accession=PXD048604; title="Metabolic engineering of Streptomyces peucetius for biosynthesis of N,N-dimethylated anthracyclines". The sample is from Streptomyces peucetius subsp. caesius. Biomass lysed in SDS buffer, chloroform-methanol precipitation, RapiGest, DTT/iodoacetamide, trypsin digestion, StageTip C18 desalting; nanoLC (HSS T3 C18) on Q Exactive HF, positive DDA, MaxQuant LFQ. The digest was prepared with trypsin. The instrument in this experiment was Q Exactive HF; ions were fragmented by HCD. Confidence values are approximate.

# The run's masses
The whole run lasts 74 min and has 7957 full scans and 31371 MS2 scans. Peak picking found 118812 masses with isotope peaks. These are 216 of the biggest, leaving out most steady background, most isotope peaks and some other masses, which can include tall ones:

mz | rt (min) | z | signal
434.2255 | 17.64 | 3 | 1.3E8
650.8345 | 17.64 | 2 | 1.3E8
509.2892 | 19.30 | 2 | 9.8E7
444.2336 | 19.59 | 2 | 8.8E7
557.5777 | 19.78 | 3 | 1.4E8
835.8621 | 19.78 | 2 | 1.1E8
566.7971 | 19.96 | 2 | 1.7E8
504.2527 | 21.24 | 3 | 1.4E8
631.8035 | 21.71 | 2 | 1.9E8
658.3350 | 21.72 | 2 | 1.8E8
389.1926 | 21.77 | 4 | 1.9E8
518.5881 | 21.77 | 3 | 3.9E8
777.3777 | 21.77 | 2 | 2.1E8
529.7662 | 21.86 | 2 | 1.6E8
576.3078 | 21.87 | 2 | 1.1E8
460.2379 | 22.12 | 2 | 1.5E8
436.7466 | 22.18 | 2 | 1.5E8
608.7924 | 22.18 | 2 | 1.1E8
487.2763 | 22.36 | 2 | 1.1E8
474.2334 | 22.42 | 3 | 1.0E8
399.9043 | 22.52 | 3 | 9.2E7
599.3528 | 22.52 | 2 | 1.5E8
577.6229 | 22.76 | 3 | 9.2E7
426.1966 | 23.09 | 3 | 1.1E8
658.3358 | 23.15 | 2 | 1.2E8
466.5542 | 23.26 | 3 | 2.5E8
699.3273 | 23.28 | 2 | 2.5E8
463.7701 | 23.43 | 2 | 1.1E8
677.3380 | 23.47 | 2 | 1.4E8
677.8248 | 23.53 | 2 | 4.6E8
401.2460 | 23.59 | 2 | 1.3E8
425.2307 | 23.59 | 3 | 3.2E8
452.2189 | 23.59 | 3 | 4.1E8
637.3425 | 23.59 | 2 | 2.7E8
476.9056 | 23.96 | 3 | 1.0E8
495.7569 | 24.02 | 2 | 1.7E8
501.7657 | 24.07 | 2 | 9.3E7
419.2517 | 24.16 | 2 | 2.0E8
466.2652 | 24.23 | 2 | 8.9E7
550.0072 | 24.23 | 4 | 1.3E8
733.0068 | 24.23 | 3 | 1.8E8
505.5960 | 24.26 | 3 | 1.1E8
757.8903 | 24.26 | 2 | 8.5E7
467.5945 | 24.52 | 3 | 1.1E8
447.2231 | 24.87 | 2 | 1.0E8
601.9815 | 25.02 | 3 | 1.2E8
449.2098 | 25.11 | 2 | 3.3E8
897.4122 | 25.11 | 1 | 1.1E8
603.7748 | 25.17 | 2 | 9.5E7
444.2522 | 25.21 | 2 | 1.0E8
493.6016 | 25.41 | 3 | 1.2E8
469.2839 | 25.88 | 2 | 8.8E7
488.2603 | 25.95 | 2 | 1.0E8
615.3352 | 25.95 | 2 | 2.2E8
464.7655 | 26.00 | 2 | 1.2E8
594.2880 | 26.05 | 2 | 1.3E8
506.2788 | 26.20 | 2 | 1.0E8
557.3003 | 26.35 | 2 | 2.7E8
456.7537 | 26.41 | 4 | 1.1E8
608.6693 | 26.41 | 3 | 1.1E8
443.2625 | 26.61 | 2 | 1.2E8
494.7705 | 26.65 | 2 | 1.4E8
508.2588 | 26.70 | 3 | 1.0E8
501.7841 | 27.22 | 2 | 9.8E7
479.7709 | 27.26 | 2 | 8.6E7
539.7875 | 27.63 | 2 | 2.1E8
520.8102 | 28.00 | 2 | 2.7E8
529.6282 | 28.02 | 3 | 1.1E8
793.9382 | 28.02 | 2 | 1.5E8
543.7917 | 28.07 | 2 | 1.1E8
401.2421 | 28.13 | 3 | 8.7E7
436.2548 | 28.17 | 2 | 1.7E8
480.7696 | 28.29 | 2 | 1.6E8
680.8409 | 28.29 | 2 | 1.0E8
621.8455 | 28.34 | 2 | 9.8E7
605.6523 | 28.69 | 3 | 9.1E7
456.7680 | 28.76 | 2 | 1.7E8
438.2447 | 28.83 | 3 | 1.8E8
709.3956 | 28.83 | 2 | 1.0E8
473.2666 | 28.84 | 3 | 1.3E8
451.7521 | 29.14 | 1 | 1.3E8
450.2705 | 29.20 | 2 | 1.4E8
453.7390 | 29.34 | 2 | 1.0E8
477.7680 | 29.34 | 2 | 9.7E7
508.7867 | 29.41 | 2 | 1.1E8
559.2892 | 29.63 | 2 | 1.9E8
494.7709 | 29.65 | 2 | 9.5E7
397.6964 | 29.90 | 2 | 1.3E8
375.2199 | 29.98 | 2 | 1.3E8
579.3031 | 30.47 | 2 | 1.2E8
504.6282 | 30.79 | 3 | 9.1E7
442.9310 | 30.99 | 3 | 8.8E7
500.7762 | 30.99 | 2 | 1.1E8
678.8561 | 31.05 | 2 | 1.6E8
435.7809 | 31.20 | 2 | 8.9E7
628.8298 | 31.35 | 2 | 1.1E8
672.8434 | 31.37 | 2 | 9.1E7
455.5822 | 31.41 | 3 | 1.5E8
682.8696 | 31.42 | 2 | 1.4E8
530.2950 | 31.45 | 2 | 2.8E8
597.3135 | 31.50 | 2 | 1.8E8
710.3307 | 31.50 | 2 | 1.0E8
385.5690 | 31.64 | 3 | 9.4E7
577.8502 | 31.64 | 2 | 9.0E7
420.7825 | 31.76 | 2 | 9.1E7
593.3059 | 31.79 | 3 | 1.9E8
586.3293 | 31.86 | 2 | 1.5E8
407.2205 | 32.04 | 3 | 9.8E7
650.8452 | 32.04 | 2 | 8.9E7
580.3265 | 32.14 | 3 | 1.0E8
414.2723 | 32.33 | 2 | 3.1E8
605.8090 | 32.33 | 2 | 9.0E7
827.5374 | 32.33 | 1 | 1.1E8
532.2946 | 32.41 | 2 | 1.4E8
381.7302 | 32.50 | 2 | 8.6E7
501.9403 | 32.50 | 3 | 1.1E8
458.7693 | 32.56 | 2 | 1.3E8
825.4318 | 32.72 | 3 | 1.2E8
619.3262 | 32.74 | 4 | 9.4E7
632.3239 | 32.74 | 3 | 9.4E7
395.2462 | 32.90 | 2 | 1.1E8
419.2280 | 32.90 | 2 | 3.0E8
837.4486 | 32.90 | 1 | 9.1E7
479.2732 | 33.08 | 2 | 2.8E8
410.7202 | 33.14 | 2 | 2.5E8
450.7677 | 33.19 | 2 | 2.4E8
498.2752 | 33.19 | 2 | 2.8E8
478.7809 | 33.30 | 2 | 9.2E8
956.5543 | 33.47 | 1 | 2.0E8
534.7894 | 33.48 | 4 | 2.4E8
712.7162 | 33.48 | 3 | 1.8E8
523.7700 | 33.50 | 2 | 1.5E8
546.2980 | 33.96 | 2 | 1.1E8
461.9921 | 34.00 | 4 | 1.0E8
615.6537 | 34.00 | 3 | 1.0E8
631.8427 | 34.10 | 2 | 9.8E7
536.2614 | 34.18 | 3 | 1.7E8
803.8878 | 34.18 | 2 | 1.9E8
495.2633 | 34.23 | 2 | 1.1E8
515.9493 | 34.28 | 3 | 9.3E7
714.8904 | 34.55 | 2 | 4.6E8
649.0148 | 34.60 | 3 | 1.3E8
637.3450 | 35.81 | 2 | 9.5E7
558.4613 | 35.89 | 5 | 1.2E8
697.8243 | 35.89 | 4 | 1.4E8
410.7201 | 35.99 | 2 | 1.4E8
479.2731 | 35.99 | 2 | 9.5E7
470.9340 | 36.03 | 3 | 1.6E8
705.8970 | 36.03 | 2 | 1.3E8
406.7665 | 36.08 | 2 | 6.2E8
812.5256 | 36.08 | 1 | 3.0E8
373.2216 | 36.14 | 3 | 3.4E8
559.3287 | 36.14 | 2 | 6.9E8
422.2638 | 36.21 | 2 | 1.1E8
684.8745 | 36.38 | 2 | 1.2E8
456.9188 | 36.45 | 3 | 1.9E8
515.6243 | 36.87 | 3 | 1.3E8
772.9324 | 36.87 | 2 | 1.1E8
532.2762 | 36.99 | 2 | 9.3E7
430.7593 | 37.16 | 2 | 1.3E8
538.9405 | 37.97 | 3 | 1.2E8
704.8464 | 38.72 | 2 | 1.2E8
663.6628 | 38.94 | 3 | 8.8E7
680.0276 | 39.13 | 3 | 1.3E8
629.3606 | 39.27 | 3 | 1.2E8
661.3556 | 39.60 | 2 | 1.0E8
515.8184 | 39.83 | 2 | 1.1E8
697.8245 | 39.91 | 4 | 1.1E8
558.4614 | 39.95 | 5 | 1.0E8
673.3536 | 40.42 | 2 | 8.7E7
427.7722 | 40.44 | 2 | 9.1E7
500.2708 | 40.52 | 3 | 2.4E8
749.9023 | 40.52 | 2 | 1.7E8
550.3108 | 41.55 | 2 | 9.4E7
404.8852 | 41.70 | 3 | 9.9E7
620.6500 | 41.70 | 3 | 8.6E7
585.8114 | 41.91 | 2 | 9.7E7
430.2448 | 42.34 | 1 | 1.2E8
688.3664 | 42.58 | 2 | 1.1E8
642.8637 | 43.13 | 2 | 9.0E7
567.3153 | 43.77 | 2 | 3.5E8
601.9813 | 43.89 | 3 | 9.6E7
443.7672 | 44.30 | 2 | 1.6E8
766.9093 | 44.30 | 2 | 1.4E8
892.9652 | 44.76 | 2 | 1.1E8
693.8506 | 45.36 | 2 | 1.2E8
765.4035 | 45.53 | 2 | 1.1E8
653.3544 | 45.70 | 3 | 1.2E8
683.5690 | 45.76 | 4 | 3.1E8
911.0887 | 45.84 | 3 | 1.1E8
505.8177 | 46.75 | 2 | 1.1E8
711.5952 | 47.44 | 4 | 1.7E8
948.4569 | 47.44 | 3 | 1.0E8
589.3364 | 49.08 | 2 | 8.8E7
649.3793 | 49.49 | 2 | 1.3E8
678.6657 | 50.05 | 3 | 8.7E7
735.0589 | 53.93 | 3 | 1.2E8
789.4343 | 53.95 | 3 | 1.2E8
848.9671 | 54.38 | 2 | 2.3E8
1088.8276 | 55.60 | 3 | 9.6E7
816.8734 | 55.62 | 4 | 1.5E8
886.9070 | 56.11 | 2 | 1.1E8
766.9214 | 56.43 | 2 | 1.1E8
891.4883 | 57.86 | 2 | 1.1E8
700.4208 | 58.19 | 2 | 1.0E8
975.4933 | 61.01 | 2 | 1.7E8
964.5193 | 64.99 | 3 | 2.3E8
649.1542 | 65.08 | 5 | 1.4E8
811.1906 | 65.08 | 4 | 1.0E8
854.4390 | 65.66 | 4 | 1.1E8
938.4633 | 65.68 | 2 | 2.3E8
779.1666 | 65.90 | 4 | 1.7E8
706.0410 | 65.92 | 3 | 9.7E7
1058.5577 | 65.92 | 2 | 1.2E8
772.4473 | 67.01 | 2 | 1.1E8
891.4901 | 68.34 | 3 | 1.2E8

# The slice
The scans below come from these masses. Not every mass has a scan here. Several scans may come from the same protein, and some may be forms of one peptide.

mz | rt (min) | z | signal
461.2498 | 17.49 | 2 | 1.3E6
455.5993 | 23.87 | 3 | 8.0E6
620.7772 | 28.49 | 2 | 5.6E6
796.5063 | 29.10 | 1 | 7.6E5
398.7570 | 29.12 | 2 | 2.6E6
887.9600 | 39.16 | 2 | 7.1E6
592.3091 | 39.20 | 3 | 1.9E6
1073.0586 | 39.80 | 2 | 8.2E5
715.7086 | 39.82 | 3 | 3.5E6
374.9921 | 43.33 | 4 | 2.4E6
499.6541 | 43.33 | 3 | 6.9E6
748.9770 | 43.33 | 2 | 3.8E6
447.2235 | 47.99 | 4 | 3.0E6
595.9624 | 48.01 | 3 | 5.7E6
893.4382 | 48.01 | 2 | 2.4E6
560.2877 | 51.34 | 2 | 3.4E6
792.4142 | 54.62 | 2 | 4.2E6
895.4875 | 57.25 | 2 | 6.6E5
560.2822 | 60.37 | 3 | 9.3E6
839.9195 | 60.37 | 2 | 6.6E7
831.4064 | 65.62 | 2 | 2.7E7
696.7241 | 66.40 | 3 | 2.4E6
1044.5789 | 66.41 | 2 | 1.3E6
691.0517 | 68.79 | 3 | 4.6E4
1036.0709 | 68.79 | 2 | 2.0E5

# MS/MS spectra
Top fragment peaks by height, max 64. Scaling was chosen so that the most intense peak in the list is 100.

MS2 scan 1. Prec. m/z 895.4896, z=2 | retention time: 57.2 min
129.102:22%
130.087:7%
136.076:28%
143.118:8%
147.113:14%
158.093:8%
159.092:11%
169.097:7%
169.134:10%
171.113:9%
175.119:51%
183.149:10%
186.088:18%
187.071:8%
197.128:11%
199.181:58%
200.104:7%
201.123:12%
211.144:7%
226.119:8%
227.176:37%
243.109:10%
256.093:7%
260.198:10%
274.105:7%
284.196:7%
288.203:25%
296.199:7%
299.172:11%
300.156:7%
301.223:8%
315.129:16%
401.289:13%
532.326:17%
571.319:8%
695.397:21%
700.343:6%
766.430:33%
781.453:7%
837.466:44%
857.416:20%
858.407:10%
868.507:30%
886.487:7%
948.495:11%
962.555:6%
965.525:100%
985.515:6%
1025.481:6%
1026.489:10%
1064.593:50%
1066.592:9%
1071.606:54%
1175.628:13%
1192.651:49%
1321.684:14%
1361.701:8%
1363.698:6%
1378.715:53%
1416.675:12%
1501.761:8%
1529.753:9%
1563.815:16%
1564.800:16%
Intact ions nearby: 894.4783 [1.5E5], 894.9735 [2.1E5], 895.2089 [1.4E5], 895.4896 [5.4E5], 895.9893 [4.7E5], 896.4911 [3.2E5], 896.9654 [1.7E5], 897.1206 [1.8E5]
Assignment: LLGQGEQVQAAYMLIR [99%]
What each peak is: y1 = 175.119, y2 = 288.203, y3 = 401.289, y4 = 532.326, y5 = 695.397, y6 = 766.430, y7 = 837.466, y8 = 965.525, y9 = 1064.593, y10 = 1192.651, y11 = 1321.684, y12 = 1378.715, b2 = 227.176, b3 = 284.196, y1-NH3 = 158.093, y8-NH3 = 948.495, y10-NH3 = 1175.628, y12-NH3 = 1361.701, a2 = 199.181, p-H2O++ = 886.487, internal-LG-CO = 143.118, internal-LG = 171.113, internal-GQ = 186.088, internal-GE = 187.071, internal-QA = 200.104, internal-GQG = 243.109, internal-LGQ = 299.172, internal-QGE = 315.129, imm. Y = 136.076

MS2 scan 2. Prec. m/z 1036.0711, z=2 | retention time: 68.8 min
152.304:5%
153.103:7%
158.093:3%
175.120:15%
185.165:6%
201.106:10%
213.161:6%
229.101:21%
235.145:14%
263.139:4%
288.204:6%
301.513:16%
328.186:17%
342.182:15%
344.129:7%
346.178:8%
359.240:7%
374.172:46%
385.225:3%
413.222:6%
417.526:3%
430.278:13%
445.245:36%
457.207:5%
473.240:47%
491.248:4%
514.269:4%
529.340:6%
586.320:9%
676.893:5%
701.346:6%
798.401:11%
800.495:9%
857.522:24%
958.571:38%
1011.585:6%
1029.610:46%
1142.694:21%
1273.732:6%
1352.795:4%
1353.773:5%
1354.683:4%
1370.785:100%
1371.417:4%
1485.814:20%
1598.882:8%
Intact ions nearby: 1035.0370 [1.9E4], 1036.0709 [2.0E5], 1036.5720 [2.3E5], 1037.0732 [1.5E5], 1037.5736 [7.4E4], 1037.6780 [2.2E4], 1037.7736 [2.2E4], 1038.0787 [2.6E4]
Assignment: [-17.0265]-QVYVLDPMLATGGTLVAAIR [99%]
From: Uracil phosphoribosyltransferase (upp, A0ABY6IB11)
What each peak is: y1 = 175.120, y2 = 288.204, y3 = 359.240, y4 = 430.278, y5 = 529.340, y8 = 800.495, y9 = 857.522, y10 = 958.571, y11 = 1029.610, y12 = 1142.694, y13 = 1273.732, y14 = 1370.785, y15 = 1485.814, y16 = 1598.882, b3 = 374.172, b4 = 473.240, b5 = 586.320, b6 = 701.346, b7 = 798.401, y1-NH3 = 158.093, y11-H2O = 1011.585, y14-NH3 = 1353.773, y14-H2O++ = 676.893, a3 = 346.178, a4 = 445.245, internal-VL-CO = 185.165, internal-PM-CO = 201.106, internal-VL = 213.161, internal-PM = 229.101, internal-VY-CO = 235.145, internal-VY = 263.139, internal-VLD = 328.186, internal-DPM = 344.129, internal-PMLA = 413.222, internal-YVLD = 491.248, internal-PMLAT = 514.269

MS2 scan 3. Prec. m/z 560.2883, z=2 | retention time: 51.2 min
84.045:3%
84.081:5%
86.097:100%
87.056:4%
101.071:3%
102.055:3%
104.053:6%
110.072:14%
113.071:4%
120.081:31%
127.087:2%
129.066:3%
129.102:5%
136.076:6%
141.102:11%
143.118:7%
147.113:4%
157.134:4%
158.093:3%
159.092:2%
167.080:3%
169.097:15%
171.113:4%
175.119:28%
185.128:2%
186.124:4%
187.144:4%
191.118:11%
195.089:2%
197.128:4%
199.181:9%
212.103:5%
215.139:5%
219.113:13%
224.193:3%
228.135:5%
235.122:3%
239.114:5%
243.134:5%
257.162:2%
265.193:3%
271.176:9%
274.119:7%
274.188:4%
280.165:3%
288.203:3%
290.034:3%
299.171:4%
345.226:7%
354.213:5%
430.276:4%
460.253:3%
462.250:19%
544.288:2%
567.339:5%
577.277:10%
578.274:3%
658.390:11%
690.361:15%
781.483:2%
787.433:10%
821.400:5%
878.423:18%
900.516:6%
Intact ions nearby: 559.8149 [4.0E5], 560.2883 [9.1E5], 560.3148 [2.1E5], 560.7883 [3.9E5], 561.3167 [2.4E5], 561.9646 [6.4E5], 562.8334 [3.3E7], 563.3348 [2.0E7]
Assignment: AGLGMLDGMVR [99%]
From: Uracil phosphoribosyltransferase (upp, A0ABY6IB11)
What each peak is: y1 = 175.119, y2 = 274.188, y4 = 462.250, y5 = 577.277, y6 = 690.361, y7 = 821.400, y8 = 878.423, b2 = 129.066, b4 = 299.171, y1-NH3 = 158.093, y2-NH3 = 257.162, a2 = 101.071, a4 = 271.176, internal-GL-CO = 143.118, internal-GL = 171.113, internal-GLG = 228.135, imm. L/I = 86.097, imm. M = 104.053

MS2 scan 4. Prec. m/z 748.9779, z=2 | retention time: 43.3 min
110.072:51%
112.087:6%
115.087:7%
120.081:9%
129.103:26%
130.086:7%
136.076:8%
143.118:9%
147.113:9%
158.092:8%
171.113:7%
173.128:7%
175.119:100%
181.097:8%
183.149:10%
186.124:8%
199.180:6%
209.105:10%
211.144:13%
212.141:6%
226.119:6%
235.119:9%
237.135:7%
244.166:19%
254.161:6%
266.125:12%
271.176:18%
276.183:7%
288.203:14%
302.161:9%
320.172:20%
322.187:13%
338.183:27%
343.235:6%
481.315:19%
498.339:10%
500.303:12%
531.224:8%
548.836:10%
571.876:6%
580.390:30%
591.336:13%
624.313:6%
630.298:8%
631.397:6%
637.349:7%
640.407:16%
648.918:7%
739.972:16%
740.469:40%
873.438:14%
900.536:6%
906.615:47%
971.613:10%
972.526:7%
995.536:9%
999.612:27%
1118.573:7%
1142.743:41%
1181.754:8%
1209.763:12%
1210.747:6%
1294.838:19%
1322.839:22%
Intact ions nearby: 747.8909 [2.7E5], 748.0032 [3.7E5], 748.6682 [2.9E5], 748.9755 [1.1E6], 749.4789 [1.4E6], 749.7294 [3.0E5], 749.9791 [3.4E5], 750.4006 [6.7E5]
Assignment: LSHPRPLVVPILR [99%]
From: Uracil phosphoribosyltransferase (upp, A0ABY6IB11)
What each peak is: y1 = 175.119, y2 = 288.203, y4 = 498.339, y8 = 906.615, y10++ = 580.390, y11++ = 648.918, b3 = 338.183, b5 = 591.336, b8 = 900.536, b9 = 999.612, b9++ = 500.303, b10++ = 548.836, b11 = 1209.763, b12 = 1322.839, y1-NH3 = 158.092, y2-NH3 = 271.176, y4-NH3 = 481.315, y10-NH3 = 1142.743, y10-NH3++ = 571.876, y11-NH3++ = 640.407, b3-H2O = 320.172, a2 = 173.128, a9 = 971.613, a11 = 1181.754, a12 = 1294.838, p-H2O++ = 739.972, p-NH3++ = 740.469, internal-PL-CO = 183.149, internal-PL = 211.144, internal-HP = 235.119, internal-PR = 254.161, imm. H = 110.072, imm. R-NH3 = 112.087

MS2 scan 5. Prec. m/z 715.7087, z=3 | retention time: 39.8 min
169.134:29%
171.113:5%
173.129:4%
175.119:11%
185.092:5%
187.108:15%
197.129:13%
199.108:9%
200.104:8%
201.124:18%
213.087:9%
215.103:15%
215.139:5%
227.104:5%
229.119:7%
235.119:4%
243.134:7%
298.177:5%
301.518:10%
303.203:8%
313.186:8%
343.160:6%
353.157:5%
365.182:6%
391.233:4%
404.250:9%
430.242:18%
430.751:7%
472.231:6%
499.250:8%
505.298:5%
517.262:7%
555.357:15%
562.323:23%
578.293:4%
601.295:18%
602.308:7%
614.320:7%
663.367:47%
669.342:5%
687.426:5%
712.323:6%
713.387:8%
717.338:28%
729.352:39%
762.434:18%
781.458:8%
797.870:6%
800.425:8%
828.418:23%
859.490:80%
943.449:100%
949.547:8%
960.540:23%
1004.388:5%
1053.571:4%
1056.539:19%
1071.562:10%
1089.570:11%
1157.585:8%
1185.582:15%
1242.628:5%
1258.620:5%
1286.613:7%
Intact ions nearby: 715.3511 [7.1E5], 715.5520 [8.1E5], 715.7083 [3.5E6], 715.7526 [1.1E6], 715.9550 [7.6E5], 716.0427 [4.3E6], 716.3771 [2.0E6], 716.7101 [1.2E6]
Assignment: DVRTEQVDIETPVTGTTGVK [99%]
From: Uracil phosphoribosyltransferase (upp, A0ABY6IB11)
What each peak is: y3 = 303.203, y4 = 404.250, y5 = 505.298, y6 = 562.323, y7 = 663.367, y8 = 762.434, y9 = 859.490, y9++ = 430.242, y10 = 960.540, y11 = 1089.570, b2 = 215.103, b5 = 601.295, b6 = 729.352, b6++ = 365.182, b7 = 828.418, b8 = 943.449, b8++ = 472.231, b9 = 1056.539, b10 = 1185.582, b11 = 1286.613, y11-H2O = 1071.562, b6-NH3 = 712.323, a2 = 187.108, a7 = 800.425, a10 = 1157.585, internal-PV-CO = 169.134, internal-TP-CO = 171.113, internal-VT-CO = 173.129, internal-PV = 197.129, internal-TP = 199.108, internal-VT = 201.124, internal-IE-CO = 215.139, internal-DI = 229.119, internal-IE = 243.134, internal-TPV = 298.177, internal-QVD = 343.160

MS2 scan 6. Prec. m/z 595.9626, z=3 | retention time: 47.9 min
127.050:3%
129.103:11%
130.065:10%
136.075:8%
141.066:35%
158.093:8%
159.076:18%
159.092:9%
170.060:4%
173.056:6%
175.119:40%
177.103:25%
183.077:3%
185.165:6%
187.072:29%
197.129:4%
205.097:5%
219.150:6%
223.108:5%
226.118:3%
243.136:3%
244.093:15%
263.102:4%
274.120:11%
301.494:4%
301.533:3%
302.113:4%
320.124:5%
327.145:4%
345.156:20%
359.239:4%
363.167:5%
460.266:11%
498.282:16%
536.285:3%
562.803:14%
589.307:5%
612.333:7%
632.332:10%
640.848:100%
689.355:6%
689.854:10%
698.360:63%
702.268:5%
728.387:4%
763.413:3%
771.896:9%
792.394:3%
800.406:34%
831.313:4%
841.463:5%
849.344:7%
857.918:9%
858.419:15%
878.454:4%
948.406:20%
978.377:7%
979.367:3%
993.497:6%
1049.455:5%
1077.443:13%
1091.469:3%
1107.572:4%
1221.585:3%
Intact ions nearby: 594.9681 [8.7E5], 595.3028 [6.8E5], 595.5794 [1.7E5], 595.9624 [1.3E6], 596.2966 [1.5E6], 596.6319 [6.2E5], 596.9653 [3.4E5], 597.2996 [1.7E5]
Assignment: ADGFDGVEHLREWVR [99%]
What each peak is: y1 = 175.119, y3 = 460.266, y4 = 589.307, y7++ = 498.282, y8++ = 562.803, y9++ = 612.333, y10++ = 640.848, y11++ = 698.360, y12++ = 771.896, y13++ = 800.406, y14++ = 857.918, b2 = 187.072, b3 = 244.093, y1-NH3 = 158.093, y5-NH3 = 728.387, y6-NH3 = 841.463, y8-NH3 = 1107.572, y10-NH3++ = 632.332, y11-H2O++ = 689.355, y11-NH3++ = 689.854, a2 = 159.076, internal-DG = 173.056, internal-GF-CO = 177.103, internal-GF = 205.097, internal-FD = 263.102, internal-DGF = 320.124, imm. W = 159.092, y14++ 13C = 858.419

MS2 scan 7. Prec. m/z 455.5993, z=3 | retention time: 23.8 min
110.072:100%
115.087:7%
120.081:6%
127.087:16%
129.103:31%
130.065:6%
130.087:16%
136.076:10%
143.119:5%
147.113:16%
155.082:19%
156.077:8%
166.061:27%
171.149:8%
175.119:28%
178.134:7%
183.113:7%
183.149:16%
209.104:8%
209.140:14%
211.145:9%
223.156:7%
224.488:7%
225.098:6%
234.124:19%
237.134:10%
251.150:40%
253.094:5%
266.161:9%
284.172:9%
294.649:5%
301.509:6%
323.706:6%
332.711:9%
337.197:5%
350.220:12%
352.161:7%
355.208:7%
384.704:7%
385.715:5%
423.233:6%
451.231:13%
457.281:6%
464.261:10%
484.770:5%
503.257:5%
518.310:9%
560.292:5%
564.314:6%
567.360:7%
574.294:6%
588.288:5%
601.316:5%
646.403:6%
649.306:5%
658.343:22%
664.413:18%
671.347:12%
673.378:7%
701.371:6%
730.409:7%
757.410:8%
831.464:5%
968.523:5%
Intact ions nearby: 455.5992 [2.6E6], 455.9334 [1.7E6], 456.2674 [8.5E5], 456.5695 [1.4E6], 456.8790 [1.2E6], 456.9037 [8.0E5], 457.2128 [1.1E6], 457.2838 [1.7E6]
Assignment: IHVVDHPLVAHK [70%]; LHVVDHPLVAHK [25%]
From: Uracil phosphoribosyltransferase (upp, A0ABY6IB11)
What each peak is (top candidate): y1 = 147.113, y2 = 284.172, y3 = 355.208, y5 = 567.360, y6 = 664.413, y6++ = 332.711, b2 = 251.150, b3 = 350.220, b5 = 564.314, b6 = 701.371, y1-H2O = 129.103, y1-NH3 = 130.087, y2-H2O = 266.161, y3-H2O = 337.197, a2 = 223.156, a6 = 673.378, internal-VDH = 352.161, internal-HVVD = 451.231, internal-PLVAH = 518.310, imm. H = 110.072

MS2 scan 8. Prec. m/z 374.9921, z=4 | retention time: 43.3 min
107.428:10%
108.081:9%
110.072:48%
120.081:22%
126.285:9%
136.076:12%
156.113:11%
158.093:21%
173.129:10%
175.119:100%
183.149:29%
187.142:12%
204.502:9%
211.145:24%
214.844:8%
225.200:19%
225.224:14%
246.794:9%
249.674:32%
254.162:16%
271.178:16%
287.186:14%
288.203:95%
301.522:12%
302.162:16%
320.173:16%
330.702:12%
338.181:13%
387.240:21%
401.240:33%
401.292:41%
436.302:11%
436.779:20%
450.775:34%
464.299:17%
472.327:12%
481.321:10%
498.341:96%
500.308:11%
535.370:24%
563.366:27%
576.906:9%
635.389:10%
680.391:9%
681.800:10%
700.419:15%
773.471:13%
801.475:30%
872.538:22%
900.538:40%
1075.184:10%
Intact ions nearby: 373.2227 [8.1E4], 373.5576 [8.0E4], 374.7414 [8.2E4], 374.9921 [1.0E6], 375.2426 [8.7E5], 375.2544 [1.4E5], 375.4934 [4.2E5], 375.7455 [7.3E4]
The same neutral mass as scan 4, at another charge and at about the same time. Recurring here: that scan's b3, b8, b9++, y1, y2 and y4.
Assignment: LSHPRPLVVPILR [99%]
From: Uracil phosphoribosyltransferase (upp, A0ABY6IB11)
What each peak is: y1 = 175.119, y2 = 288.203, y3 = 401.292, y4 = 498.341, y4++ = 249.674, b3 = 338.181, b7 = 801.475, b7++ = 401.240, b8 = 900.538, b8++ = 450.775, b9++ = 500.308, y1-NH3 = 158.093, y2-NH3 = 271.178, b3-H2O = 320.173, a2 = 173.129, internal-PL-CO = 183.149, internal-PL = 211.145, internal-PR = 254.162, internal-PRPL = 464.299, internal-PRPLV = 563.366, imm. H = 110.072

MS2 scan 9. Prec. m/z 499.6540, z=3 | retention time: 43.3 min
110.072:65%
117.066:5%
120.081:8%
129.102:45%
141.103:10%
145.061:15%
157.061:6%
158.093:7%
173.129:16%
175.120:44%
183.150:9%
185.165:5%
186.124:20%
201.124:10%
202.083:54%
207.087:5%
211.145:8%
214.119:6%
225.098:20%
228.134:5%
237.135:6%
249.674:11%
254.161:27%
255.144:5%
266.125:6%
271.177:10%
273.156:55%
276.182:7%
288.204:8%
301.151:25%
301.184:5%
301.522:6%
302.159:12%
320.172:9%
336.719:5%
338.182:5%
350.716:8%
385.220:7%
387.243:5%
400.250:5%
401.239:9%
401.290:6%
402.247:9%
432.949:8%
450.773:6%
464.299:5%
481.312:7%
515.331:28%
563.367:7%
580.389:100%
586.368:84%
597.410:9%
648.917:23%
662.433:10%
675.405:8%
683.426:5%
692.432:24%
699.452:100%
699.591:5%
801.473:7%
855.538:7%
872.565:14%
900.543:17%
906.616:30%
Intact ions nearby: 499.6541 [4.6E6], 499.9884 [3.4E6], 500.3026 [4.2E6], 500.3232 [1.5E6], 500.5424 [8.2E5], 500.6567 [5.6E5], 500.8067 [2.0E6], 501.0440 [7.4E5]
Same neutral mass as scan 8, in a different charge state and at about the same time. Recurring here: that scan's b7, b7++, b8, b8++, y1, y2, y3 and y4++.
Assignment: LSHPRPLVVPILR [99%]
From: Uracil phosphoribosyltransferase (upp, A0ABY6IB11)
What each peak is: y1 = 175.120, y2 = 288.204, y3 = 401.290, y4++ = 249.674, y5 = 597.410, y8 = 906.616, y10++ = 580.389, y11++ = 648.917, y11+++ = 432.949, y12++ = 692.432, b2 = 201.124, b3 = 338.182, b7 = 801.473, b7++ = 401.239, b8 = 900.543, b8++ = 450.773, y1-NH3 = 158.093, y2-NH3 = 271.177, y4-NH3 = 481.312, y12-H2O++ = 683.426, b3-H2O = 320.172, a2 = 173.129, internal-PRPL = 464.299, internal-PRPLV = 563.367, internal-PRPLVV = 662.433, imm. H = 110.072

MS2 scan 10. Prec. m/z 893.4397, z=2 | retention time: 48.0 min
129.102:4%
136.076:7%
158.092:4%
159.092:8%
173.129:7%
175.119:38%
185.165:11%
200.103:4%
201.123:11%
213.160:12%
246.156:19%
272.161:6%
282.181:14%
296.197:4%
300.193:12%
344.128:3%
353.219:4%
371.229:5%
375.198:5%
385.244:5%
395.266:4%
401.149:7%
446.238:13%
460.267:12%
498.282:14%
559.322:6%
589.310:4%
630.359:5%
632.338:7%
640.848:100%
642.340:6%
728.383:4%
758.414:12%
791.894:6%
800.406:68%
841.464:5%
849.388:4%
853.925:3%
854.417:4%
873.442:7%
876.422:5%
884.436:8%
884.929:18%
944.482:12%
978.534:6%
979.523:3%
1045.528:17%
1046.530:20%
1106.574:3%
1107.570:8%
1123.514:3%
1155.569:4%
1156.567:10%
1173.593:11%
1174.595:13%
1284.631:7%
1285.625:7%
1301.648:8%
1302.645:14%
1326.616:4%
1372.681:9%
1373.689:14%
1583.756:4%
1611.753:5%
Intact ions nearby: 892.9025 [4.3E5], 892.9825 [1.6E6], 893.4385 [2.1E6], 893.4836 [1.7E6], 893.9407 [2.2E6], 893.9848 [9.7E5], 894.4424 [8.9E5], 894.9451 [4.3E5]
The same neutral mass as scan 6, at another charge and at about the same time. Shared peaks include that scan's y1, y3, y4, y7++, y10++ and y13++.
Assignment: ADGFDGVEHLREWVR [90%]
What each peak is: y1 = 175.119, y3 = 460.267, y4 = 589.310, y7++ = 498.282, y10++ = 640.848, y13++ = 800.406, b12 = 1326.616, b14 = 1611.753, y1-NH3 = 158.092, y5-NH3 = 728.383, y6-NH3 = 841.464, y7-NH3 = 978.534, y8-NH3 = 1107.570, y10-NH3++ = 632.338, y13-NH3++ = 791.894, a14 = 1583.756, p-H2O++ = 884.436, p-NH3++ = 884.929, imm. W = 159.092
Another precursor seems to contribute: VLSLAQQTADQAIAEAR/2 at m/z 892.98, with b2 = 213.160, y2 = 246.156, b3 = 300.193, y3 = 375.198, y4 = 446.238, y5 = 559.322, y6 = 630.359, y7 = 758.414, y8 = 873.442, y9 = 944.482, y10 = 1045.528, y11 = 1173.593, y12 = 1301.648, y13 = 1372.681

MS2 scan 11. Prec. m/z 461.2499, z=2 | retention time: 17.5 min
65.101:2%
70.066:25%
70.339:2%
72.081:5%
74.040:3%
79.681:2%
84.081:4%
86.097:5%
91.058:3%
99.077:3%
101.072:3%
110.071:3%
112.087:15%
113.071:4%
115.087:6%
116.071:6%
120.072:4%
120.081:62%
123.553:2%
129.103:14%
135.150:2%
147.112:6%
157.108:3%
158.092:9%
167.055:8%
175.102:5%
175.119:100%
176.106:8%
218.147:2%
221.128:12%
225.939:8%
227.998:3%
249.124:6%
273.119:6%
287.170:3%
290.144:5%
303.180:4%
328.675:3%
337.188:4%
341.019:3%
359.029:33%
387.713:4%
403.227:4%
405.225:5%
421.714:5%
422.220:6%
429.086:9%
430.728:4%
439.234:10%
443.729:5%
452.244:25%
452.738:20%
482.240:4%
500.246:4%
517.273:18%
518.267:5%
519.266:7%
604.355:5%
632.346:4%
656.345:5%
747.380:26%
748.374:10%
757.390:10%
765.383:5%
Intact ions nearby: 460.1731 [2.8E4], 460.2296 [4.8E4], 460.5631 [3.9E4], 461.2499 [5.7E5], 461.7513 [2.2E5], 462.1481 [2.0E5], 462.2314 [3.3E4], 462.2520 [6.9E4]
Assignment: FTRNIDR [99%]
What each peak is: y1 = 175.119, y2 = 290.144, y3 = 403.227, y4 = 517.273, y5++ = 337.188, y6++ = 387.713, b2 = 249.124, b3 = 405.225, b4 = 519.266, b5 = 632.346, b6 = 747.380, y1-H2O = 157.108, y1-NH3 = 158.092, y2-NH3 = 273.119, y4-NH3 = 500.246, y5-NH3 = 656.345, y5-NH3++ = 328.675, y6-NH3 = 757.390, a2 = 221.128, a5 = 604.355, p-H2O++ = 452.244, p-NH3++ = 452.738, imm. L/I = 86.097, imm. R-NH3 = 112.087, imm. F = 120.081

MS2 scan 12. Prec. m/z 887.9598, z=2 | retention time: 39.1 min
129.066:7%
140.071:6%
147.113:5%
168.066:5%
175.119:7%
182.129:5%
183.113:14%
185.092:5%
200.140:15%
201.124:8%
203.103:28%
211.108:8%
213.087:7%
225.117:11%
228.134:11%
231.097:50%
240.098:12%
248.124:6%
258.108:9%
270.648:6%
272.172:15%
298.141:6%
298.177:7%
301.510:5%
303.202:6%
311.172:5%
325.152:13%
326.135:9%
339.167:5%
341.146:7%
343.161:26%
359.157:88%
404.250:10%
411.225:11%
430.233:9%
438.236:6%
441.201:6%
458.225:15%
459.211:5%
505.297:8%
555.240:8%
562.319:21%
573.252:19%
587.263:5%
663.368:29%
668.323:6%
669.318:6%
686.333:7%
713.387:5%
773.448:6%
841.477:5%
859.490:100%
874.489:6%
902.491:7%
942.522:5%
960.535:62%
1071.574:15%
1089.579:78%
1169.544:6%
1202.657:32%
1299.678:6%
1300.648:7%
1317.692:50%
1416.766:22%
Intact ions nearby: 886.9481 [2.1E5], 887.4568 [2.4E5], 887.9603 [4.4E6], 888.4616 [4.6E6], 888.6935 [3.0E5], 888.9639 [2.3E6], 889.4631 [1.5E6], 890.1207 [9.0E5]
Against scan 5, this peptide measures about 370.20 Da lighter. Shared peaks include scan 5's y3, y4, y5, y6, y7, y9, y10 and y11. Shifted by that mass: that scan's b5 to 231.097 (b2 here), b6 to 359.157 (b3 here), b7 to 458.225 (b4 here), b8 to 573.252 (b5 here), b9 to 686.333 (b6 here).
Assignment: TEQVDIETPVTGTTGVK [99%]
From: Uracil phosphoribosyltransferase (upp, A0ABY6IB11)
What each peak is: y1 = 147.113, y3 = 303.202, y4 = 404.250, y5 = 505.297, y6 = 562.319, y7 = 663.368, y9 = 859.490, y10 = 960.535, y11 = 1089.579, y12 = 1202.657, y13 = 1317.692, y14 = 1416.766, b2 = 231.097, b3 = 359.157, b4 = 458.225, b5 = 573.252, b6 = 686.333, y9-H2O = 841.477, y10-H2O = 942.522, y11-H2O = 1071.574, y13-H2O = 1299.678, b2-H2O = 213.087, b3-H2O = 341.146, b4-NH3 = 441.201, b5-H2O = 555.240, b6-H2O = 668.323, a2 = 203.103, a4 = 430.233, internal-VT-H2O = 183.113, internal-QV-CO = 200.140, internal-VT = 201.124, internal-QV = 228.134, internal-EQ-H2O = 240.098, internal-EQ = 258.108, internal-TPV = 298.177, internal-QVD = 343.161, internal-DIET = 459.211

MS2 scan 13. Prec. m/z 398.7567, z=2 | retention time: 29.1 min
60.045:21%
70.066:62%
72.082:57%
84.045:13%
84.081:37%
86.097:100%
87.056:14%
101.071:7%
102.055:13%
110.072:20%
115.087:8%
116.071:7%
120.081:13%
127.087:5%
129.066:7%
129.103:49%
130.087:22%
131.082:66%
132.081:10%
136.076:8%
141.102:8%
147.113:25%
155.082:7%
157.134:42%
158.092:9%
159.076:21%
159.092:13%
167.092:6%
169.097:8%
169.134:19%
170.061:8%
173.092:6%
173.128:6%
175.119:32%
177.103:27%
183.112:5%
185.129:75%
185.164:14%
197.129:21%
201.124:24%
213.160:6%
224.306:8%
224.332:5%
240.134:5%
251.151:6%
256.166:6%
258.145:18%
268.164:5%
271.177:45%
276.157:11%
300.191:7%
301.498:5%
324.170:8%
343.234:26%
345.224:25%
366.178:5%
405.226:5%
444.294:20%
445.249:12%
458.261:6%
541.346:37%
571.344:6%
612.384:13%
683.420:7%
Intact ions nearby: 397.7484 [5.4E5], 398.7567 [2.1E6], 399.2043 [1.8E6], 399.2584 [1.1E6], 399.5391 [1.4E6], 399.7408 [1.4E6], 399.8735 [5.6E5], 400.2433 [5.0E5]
Assignment: LAAPVVAR [99%]
From: Amino sugar nitrososynthase DnmZ (dnmZ, A0A0R4I990)
What each peak is: y1 = 175.119, y3 = 345.224, y4 = 444.294, y5 = 541.346, y5++ = 271.177, y6 = 612.384, y7 = 683.420, b2 = 185.129, b3 = 256.166, y1-NH3 = 158.092, a2 = 157.134, internal-AP-CO = 141.102, internal-AP = 169.097, internal-PV-CO = 169.134, internal-PV = 197.129, internal-AAP = 240.134, internal-APV = 268.164, imm. P = 70.066, imm. V = 72.082, imm. L/I = 86.097

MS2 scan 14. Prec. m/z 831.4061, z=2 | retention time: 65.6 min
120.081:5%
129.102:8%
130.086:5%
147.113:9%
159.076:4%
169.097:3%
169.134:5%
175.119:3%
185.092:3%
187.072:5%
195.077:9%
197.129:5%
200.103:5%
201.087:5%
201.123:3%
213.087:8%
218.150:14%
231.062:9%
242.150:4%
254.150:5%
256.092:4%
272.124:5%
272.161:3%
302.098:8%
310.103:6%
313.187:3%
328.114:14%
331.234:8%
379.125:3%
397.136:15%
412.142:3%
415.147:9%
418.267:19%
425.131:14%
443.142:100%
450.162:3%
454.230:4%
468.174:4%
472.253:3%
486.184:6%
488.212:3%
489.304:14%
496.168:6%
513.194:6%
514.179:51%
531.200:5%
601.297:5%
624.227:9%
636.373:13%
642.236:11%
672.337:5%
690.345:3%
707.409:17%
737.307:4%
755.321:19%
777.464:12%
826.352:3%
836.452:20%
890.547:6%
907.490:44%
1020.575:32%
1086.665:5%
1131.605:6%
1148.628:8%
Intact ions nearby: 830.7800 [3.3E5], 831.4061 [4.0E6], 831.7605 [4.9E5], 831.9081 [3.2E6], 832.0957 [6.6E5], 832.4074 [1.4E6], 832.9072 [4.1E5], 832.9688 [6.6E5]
Assignment: [-17.0265]-QTDDAQLAEAFASLAK [99%]
What each peak is: y1 = 147.113, y2 = 218.150, y3 = 331.234, y4 = 418.267, y5 = 489.304, y6 = 636.373, y7 = 707.409, y8 = 836.452, y9 = 907.490, y10 = 1020.575, y11 = 1148.628, b2 = 213.087, b3 = 328.114, b4 = 443.142, b5 = 514.179, b6 = 642.236, b7 = 755.321, b8 = 826.352, y1-H2O = 129.102, y1-NH3 = 130.086, y2-NH3 = 201.123, y11-NH3 = 1131.605, b2-H2O = 195.077, b3-H2O = 310.103, b4-H2O = 425.131, b5-H2O = 496.168, b6-H2O = 624.227, b7-H2O = 737.307, a2 = 185.092, a4 = 415.147, a5 = 486.184, internal-AS = 159.076, internal-DA = 187.072, internal-AQ = 200.103, internal-AE = 201.087, internal-DD = 231.062, internal-QL = 242.150, internal-ASL-H2O = 254.150, internal-AEA = 272.124, internal-ASL = 272.161, internal-DDA = 302.098, internal-AQL = 313.187, imm. F = 120.081

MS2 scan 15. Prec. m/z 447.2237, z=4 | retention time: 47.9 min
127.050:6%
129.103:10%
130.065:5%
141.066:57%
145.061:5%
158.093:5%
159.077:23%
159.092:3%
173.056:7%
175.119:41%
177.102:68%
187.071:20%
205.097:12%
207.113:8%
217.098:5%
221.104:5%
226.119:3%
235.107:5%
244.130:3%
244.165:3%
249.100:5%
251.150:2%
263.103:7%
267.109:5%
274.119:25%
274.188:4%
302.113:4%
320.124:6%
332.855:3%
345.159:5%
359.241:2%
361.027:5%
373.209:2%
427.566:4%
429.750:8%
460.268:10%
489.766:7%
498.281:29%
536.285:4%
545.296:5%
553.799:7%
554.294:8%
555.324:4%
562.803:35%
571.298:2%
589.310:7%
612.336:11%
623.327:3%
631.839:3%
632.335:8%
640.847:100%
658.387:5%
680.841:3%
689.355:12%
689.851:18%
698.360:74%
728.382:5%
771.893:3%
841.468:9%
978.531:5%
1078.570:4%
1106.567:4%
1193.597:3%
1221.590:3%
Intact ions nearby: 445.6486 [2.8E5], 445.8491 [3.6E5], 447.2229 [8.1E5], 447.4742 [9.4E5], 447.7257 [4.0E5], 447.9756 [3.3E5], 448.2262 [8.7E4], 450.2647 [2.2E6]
Same neutral mass as scan 6, at another charge and at about the same time. The peaks in common include that scan's y3, y4, y7++, y8++, y9++, y10++, y11++ and y12++.
Assignment: ADGFDGVEHLREWVR [99%]
What each peak is: y1 = 175.119, y2 = 274.188, y3 = 460.268, y4 = 589.310, y5++ = 373.209, y6++ = 429.750, y7++ = 498.281, y8++ = 562.803, y9++ = 612.336, y10++ = 640.847, y10+++ = 427.566, y11++ = 698.360, y12++ = 771.893, b2 = 187.071, y1-NH3 = 158.093, y4-H2O = 571.298, y5-NH3 = 728.382, y6-NH3 = 841.468, y7-NH3 = 978.531, y7-NH3++ = 489.766, y8-H2O++ = 553.799, y8-NH3++ = 554.294, y10-H2O++ = 631.839, y10-NH3++ = 632.335, y11-H2O++ = 689.355, y11-NH3++ = 689.851, a2 = 159.077, internal-DG-CO = 145.061, internal-DG = 173.056, internal-GF-CO = 177.102, internal-GF = 205.097, internal-FD-CO = 235.107, internal-EH-H2O = 249.100, internal-HL = 251.150, internal-FD = 263.103, internal-EH = 267.109, internal-DGF = 320.124, imm. W = 159.092

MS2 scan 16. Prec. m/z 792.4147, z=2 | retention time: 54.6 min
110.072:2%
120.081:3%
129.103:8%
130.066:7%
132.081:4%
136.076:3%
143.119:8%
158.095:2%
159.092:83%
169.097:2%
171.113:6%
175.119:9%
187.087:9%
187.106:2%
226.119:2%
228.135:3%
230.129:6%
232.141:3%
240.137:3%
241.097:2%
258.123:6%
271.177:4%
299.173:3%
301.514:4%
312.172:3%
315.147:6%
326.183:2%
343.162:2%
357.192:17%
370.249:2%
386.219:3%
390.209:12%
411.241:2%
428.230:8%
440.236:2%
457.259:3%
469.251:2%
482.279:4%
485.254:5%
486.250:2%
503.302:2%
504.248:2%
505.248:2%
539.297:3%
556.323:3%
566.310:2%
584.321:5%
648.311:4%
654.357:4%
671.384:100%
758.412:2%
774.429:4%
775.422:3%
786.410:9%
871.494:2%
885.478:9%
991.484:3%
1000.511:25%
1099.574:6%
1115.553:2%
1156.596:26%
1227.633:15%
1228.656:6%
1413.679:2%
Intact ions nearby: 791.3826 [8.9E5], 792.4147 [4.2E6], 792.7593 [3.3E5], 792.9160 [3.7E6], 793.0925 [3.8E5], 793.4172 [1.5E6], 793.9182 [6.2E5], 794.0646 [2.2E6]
Assignment: GLWAGVDVDPAIGTGR [99%]
What each peak is: y1 = 175.119, y2 = 232.141, y4 = 390.209, y7 = 671.384, y8 = 786.410, y9 = 885.478, y10 = 1000.511, y11 = 1099.574, y12 = 1156.596, y13 = 1227.633, b2 = 171.113, b3 = 357.192, b4 = 428.230, b5 = 485.254, b6 = 584.321, y1-NH3 = 158.095, y6-H2O = 556.323, y7-NH3 = 654.357, b6-H2O = 566.310, a2 = 143.119, a5 = 457.259, internal-PA = 169.097, internal-AGV = 228.135, internal-WA-CO = 230.129, internal-WA = 258.123, internal-WAG = 315.147, internal-AGVD = 343.162, imm. W = 159.092

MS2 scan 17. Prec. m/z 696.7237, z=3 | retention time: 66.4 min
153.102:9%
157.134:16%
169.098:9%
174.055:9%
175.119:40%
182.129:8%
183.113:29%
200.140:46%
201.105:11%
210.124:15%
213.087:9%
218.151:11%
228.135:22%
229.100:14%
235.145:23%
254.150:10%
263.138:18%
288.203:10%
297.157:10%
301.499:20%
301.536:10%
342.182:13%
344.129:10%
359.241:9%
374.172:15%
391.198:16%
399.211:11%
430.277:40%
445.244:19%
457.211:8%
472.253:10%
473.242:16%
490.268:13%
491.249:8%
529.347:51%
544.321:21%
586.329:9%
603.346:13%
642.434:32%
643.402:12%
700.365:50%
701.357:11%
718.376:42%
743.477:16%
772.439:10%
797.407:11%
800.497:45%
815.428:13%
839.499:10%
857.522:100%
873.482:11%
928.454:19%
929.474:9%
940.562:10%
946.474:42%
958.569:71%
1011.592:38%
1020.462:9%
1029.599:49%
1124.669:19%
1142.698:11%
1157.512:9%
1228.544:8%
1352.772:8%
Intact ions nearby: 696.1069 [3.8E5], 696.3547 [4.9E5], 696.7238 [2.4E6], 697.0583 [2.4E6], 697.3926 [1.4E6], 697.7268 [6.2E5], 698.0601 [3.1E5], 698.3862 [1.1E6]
Against scan 2, this peptide measures about 17.02 Da heavier. Recurring here: scan 2's y3, y4, y5, y8, y9, y10, y11 and y12. Shifted by that mass: that scan's b3 to 391.198, b4 to 490.268, b5 to 603.346, b6 to 718.376, b7 to 815.428.
Assignment: QVYVLDPMLATGGTLVAAIR [99%]
From: Uracil phosphoribosyltransferase (upp, A0ABY6IB11)
What each peak is: y1 = 175.119, y2 = 288.203, y3 = 359.241, y4 = 430.277, y5 = 529.347, y6 = 642.434, y7 = 743.477, y8 = 800.497, y9 = 857.522, y10 = 958.569, y11 = 1029.599, y12 = 1142.698, b2 = 228.135, b3 = 391.198, b4 = 490.268, b5 = 603.346, b6 = 718.376, b7 = 815.428, b8 = 946.474, y10-H2O = 940.562, y11-H2O = 1011.592, y12-H2O = 1124.669, y14-H2O = 1352.772, b2-H2O = 210.124, b3-NH3 = 374.172, b4-H2O = 472.253, b4-NH3 = 473.242, b5-NH3 = 586.329, b6-H2O = 700.365, b6-NH3 = 701.357, b8-H2O = 928.454, a2 = 200.140, internal-PM-CO = 201.105, internal-DP = 213.087, internal-PM = 229.100, internal-VY-CO = 235.145, internal-VY = 263.138, internal-DPM = 344.129, internal-LDPM = 457.211, internal-YVLD = 491.249

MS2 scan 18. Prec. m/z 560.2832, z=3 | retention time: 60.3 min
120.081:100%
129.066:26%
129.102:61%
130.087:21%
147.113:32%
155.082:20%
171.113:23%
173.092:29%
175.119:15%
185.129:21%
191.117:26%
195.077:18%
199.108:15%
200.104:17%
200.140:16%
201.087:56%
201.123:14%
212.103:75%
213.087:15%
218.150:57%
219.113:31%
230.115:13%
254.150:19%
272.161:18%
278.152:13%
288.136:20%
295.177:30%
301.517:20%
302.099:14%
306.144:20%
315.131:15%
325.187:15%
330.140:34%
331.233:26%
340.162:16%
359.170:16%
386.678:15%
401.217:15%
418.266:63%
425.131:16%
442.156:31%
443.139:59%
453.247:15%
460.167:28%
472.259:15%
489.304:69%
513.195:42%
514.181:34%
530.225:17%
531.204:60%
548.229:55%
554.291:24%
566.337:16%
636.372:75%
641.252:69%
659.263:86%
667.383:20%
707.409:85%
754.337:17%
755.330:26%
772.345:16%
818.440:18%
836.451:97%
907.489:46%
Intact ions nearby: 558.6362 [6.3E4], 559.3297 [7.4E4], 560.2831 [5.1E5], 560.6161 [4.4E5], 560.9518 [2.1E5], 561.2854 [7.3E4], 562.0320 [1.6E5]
Relative to scan 14, this peptide measures about 17.03 Da heavier. The peaks in common include that scan's y2, y3, y4, y5, y6, y7, y8 and y9. Shifted by that mass: scan 14's b2 to 230.115, b4 to 460.167, b5 to 531.204, b6 to 659.263, b7 to 772.345.
Assignment: QTDDAQLAEAFASLAK [99%]
What each peak is: y1 = 147.113, y2 = 218.150, y3 = 331.233, y4 = 418.266, y5 = 489.304, y6 = 636.372, y7 = 707.409, y8 = 836.451, y9 = 907.489, b2 = 230.115, b4 = 460.167, b5 = 531.204, b6 = 659.263, b7 = 772.345, y1-H2O = 129.102, y1-NH3 = 130.087, y2-H2O = 200.140, y2-NH3 = 201.123, y8-H2O = 818.440, b2-H2O = 212.103, b2-NH3 = 213.087, b4-H2O = 442.156, b4-NH3 = 443.139, b5-H2O = 513.195, b5-NH3 = 514.181, b6-H2O = 641.252, b7-H2O = 754.337, internal-AE-CO = 173.092, internal-LA = 185.129, internal-AF-CO = 191.117, internal-AQ = 200.104, internal-AE = 201.087, internal-AF = 219.113, internal-ASL-H2O = 254.150, internal-ASL = 272.161, internal-FAS-H2O = 288.136, internal-DDA = 302.099, internal-FAS = 306.144, internal-DAQ = 315.131, imm. F = 120.081

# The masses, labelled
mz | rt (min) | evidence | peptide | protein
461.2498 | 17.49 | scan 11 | FTRNIDR | -
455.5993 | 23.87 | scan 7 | IHVVDHPLVAHK (I or L uncertain) | upp
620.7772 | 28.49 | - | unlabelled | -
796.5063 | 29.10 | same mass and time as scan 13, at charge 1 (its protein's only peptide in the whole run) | LAAPVVAR | dnmZ (rests on one peptide)
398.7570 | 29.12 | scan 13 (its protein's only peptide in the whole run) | LAAPVVAR | dnmZ (rests on one peptide)
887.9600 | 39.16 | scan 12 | TEQVDIETPVTGTTGVK | upp
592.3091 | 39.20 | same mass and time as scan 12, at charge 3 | TEQVDIETPVTGTTGVK | upp
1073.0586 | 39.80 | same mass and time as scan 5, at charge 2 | DVRTEQVDIETPVTGTTGVK | upp
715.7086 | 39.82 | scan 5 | DVRTEQVDIETPVTGTTGVK | upp
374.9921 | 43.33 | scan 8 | LSHPRPLVVPILR | upp
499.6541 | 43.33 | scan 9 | LSHPRPLVVPILR | upp
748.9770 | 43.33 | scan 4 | LSHPRPLVVPILR | upp
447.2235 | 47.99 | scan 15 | ADGFDGVEHLREWVR | -
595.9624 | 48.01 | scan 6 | ADGFDGVEHLREWVR | -
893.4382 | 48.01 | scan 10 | ADGFDGVEHLREWVR | -
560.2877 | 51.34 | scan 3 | AGLGMLDGMVR | upp
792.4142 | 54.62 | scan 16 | GLWAGVDVDPAIGTGR | -
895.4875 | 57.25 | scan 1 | LLGQGEQVQAAYMLIR | -
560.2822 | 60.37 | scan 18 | QTDDAQLAEAFASLAK | -
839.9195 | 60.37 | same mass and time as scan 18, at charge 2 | QTDDAQLAEAFASLAK | -
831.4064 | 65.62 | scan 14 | [-17.0265]-QTDDAQLAEAFASLAK | -
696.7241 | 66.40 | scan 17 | QVYVLDPMLATGGTLVAAIR | upp
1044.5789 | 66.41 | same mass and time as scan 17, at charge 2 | QVYVLDPMLATGGTLVAAIR | upp
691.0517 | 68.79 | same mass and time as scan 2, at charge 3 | [-17.0265]-QVYVLDPMLATGGTLVAAIR | upp
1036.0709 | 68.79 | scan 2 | [-17.0265]-QVYVLDPMLATGGTLVAAIR | upp

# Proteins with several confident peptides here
- Scans 2, 3, 4, 5, 7, 8, 9, 12 and 17: 6 peptides of Uracil phosphoribosyltransferase (upp, A0ABY6IB11). These scans cover residues 3-14, 46-89 and 125-144 of its 211 residues.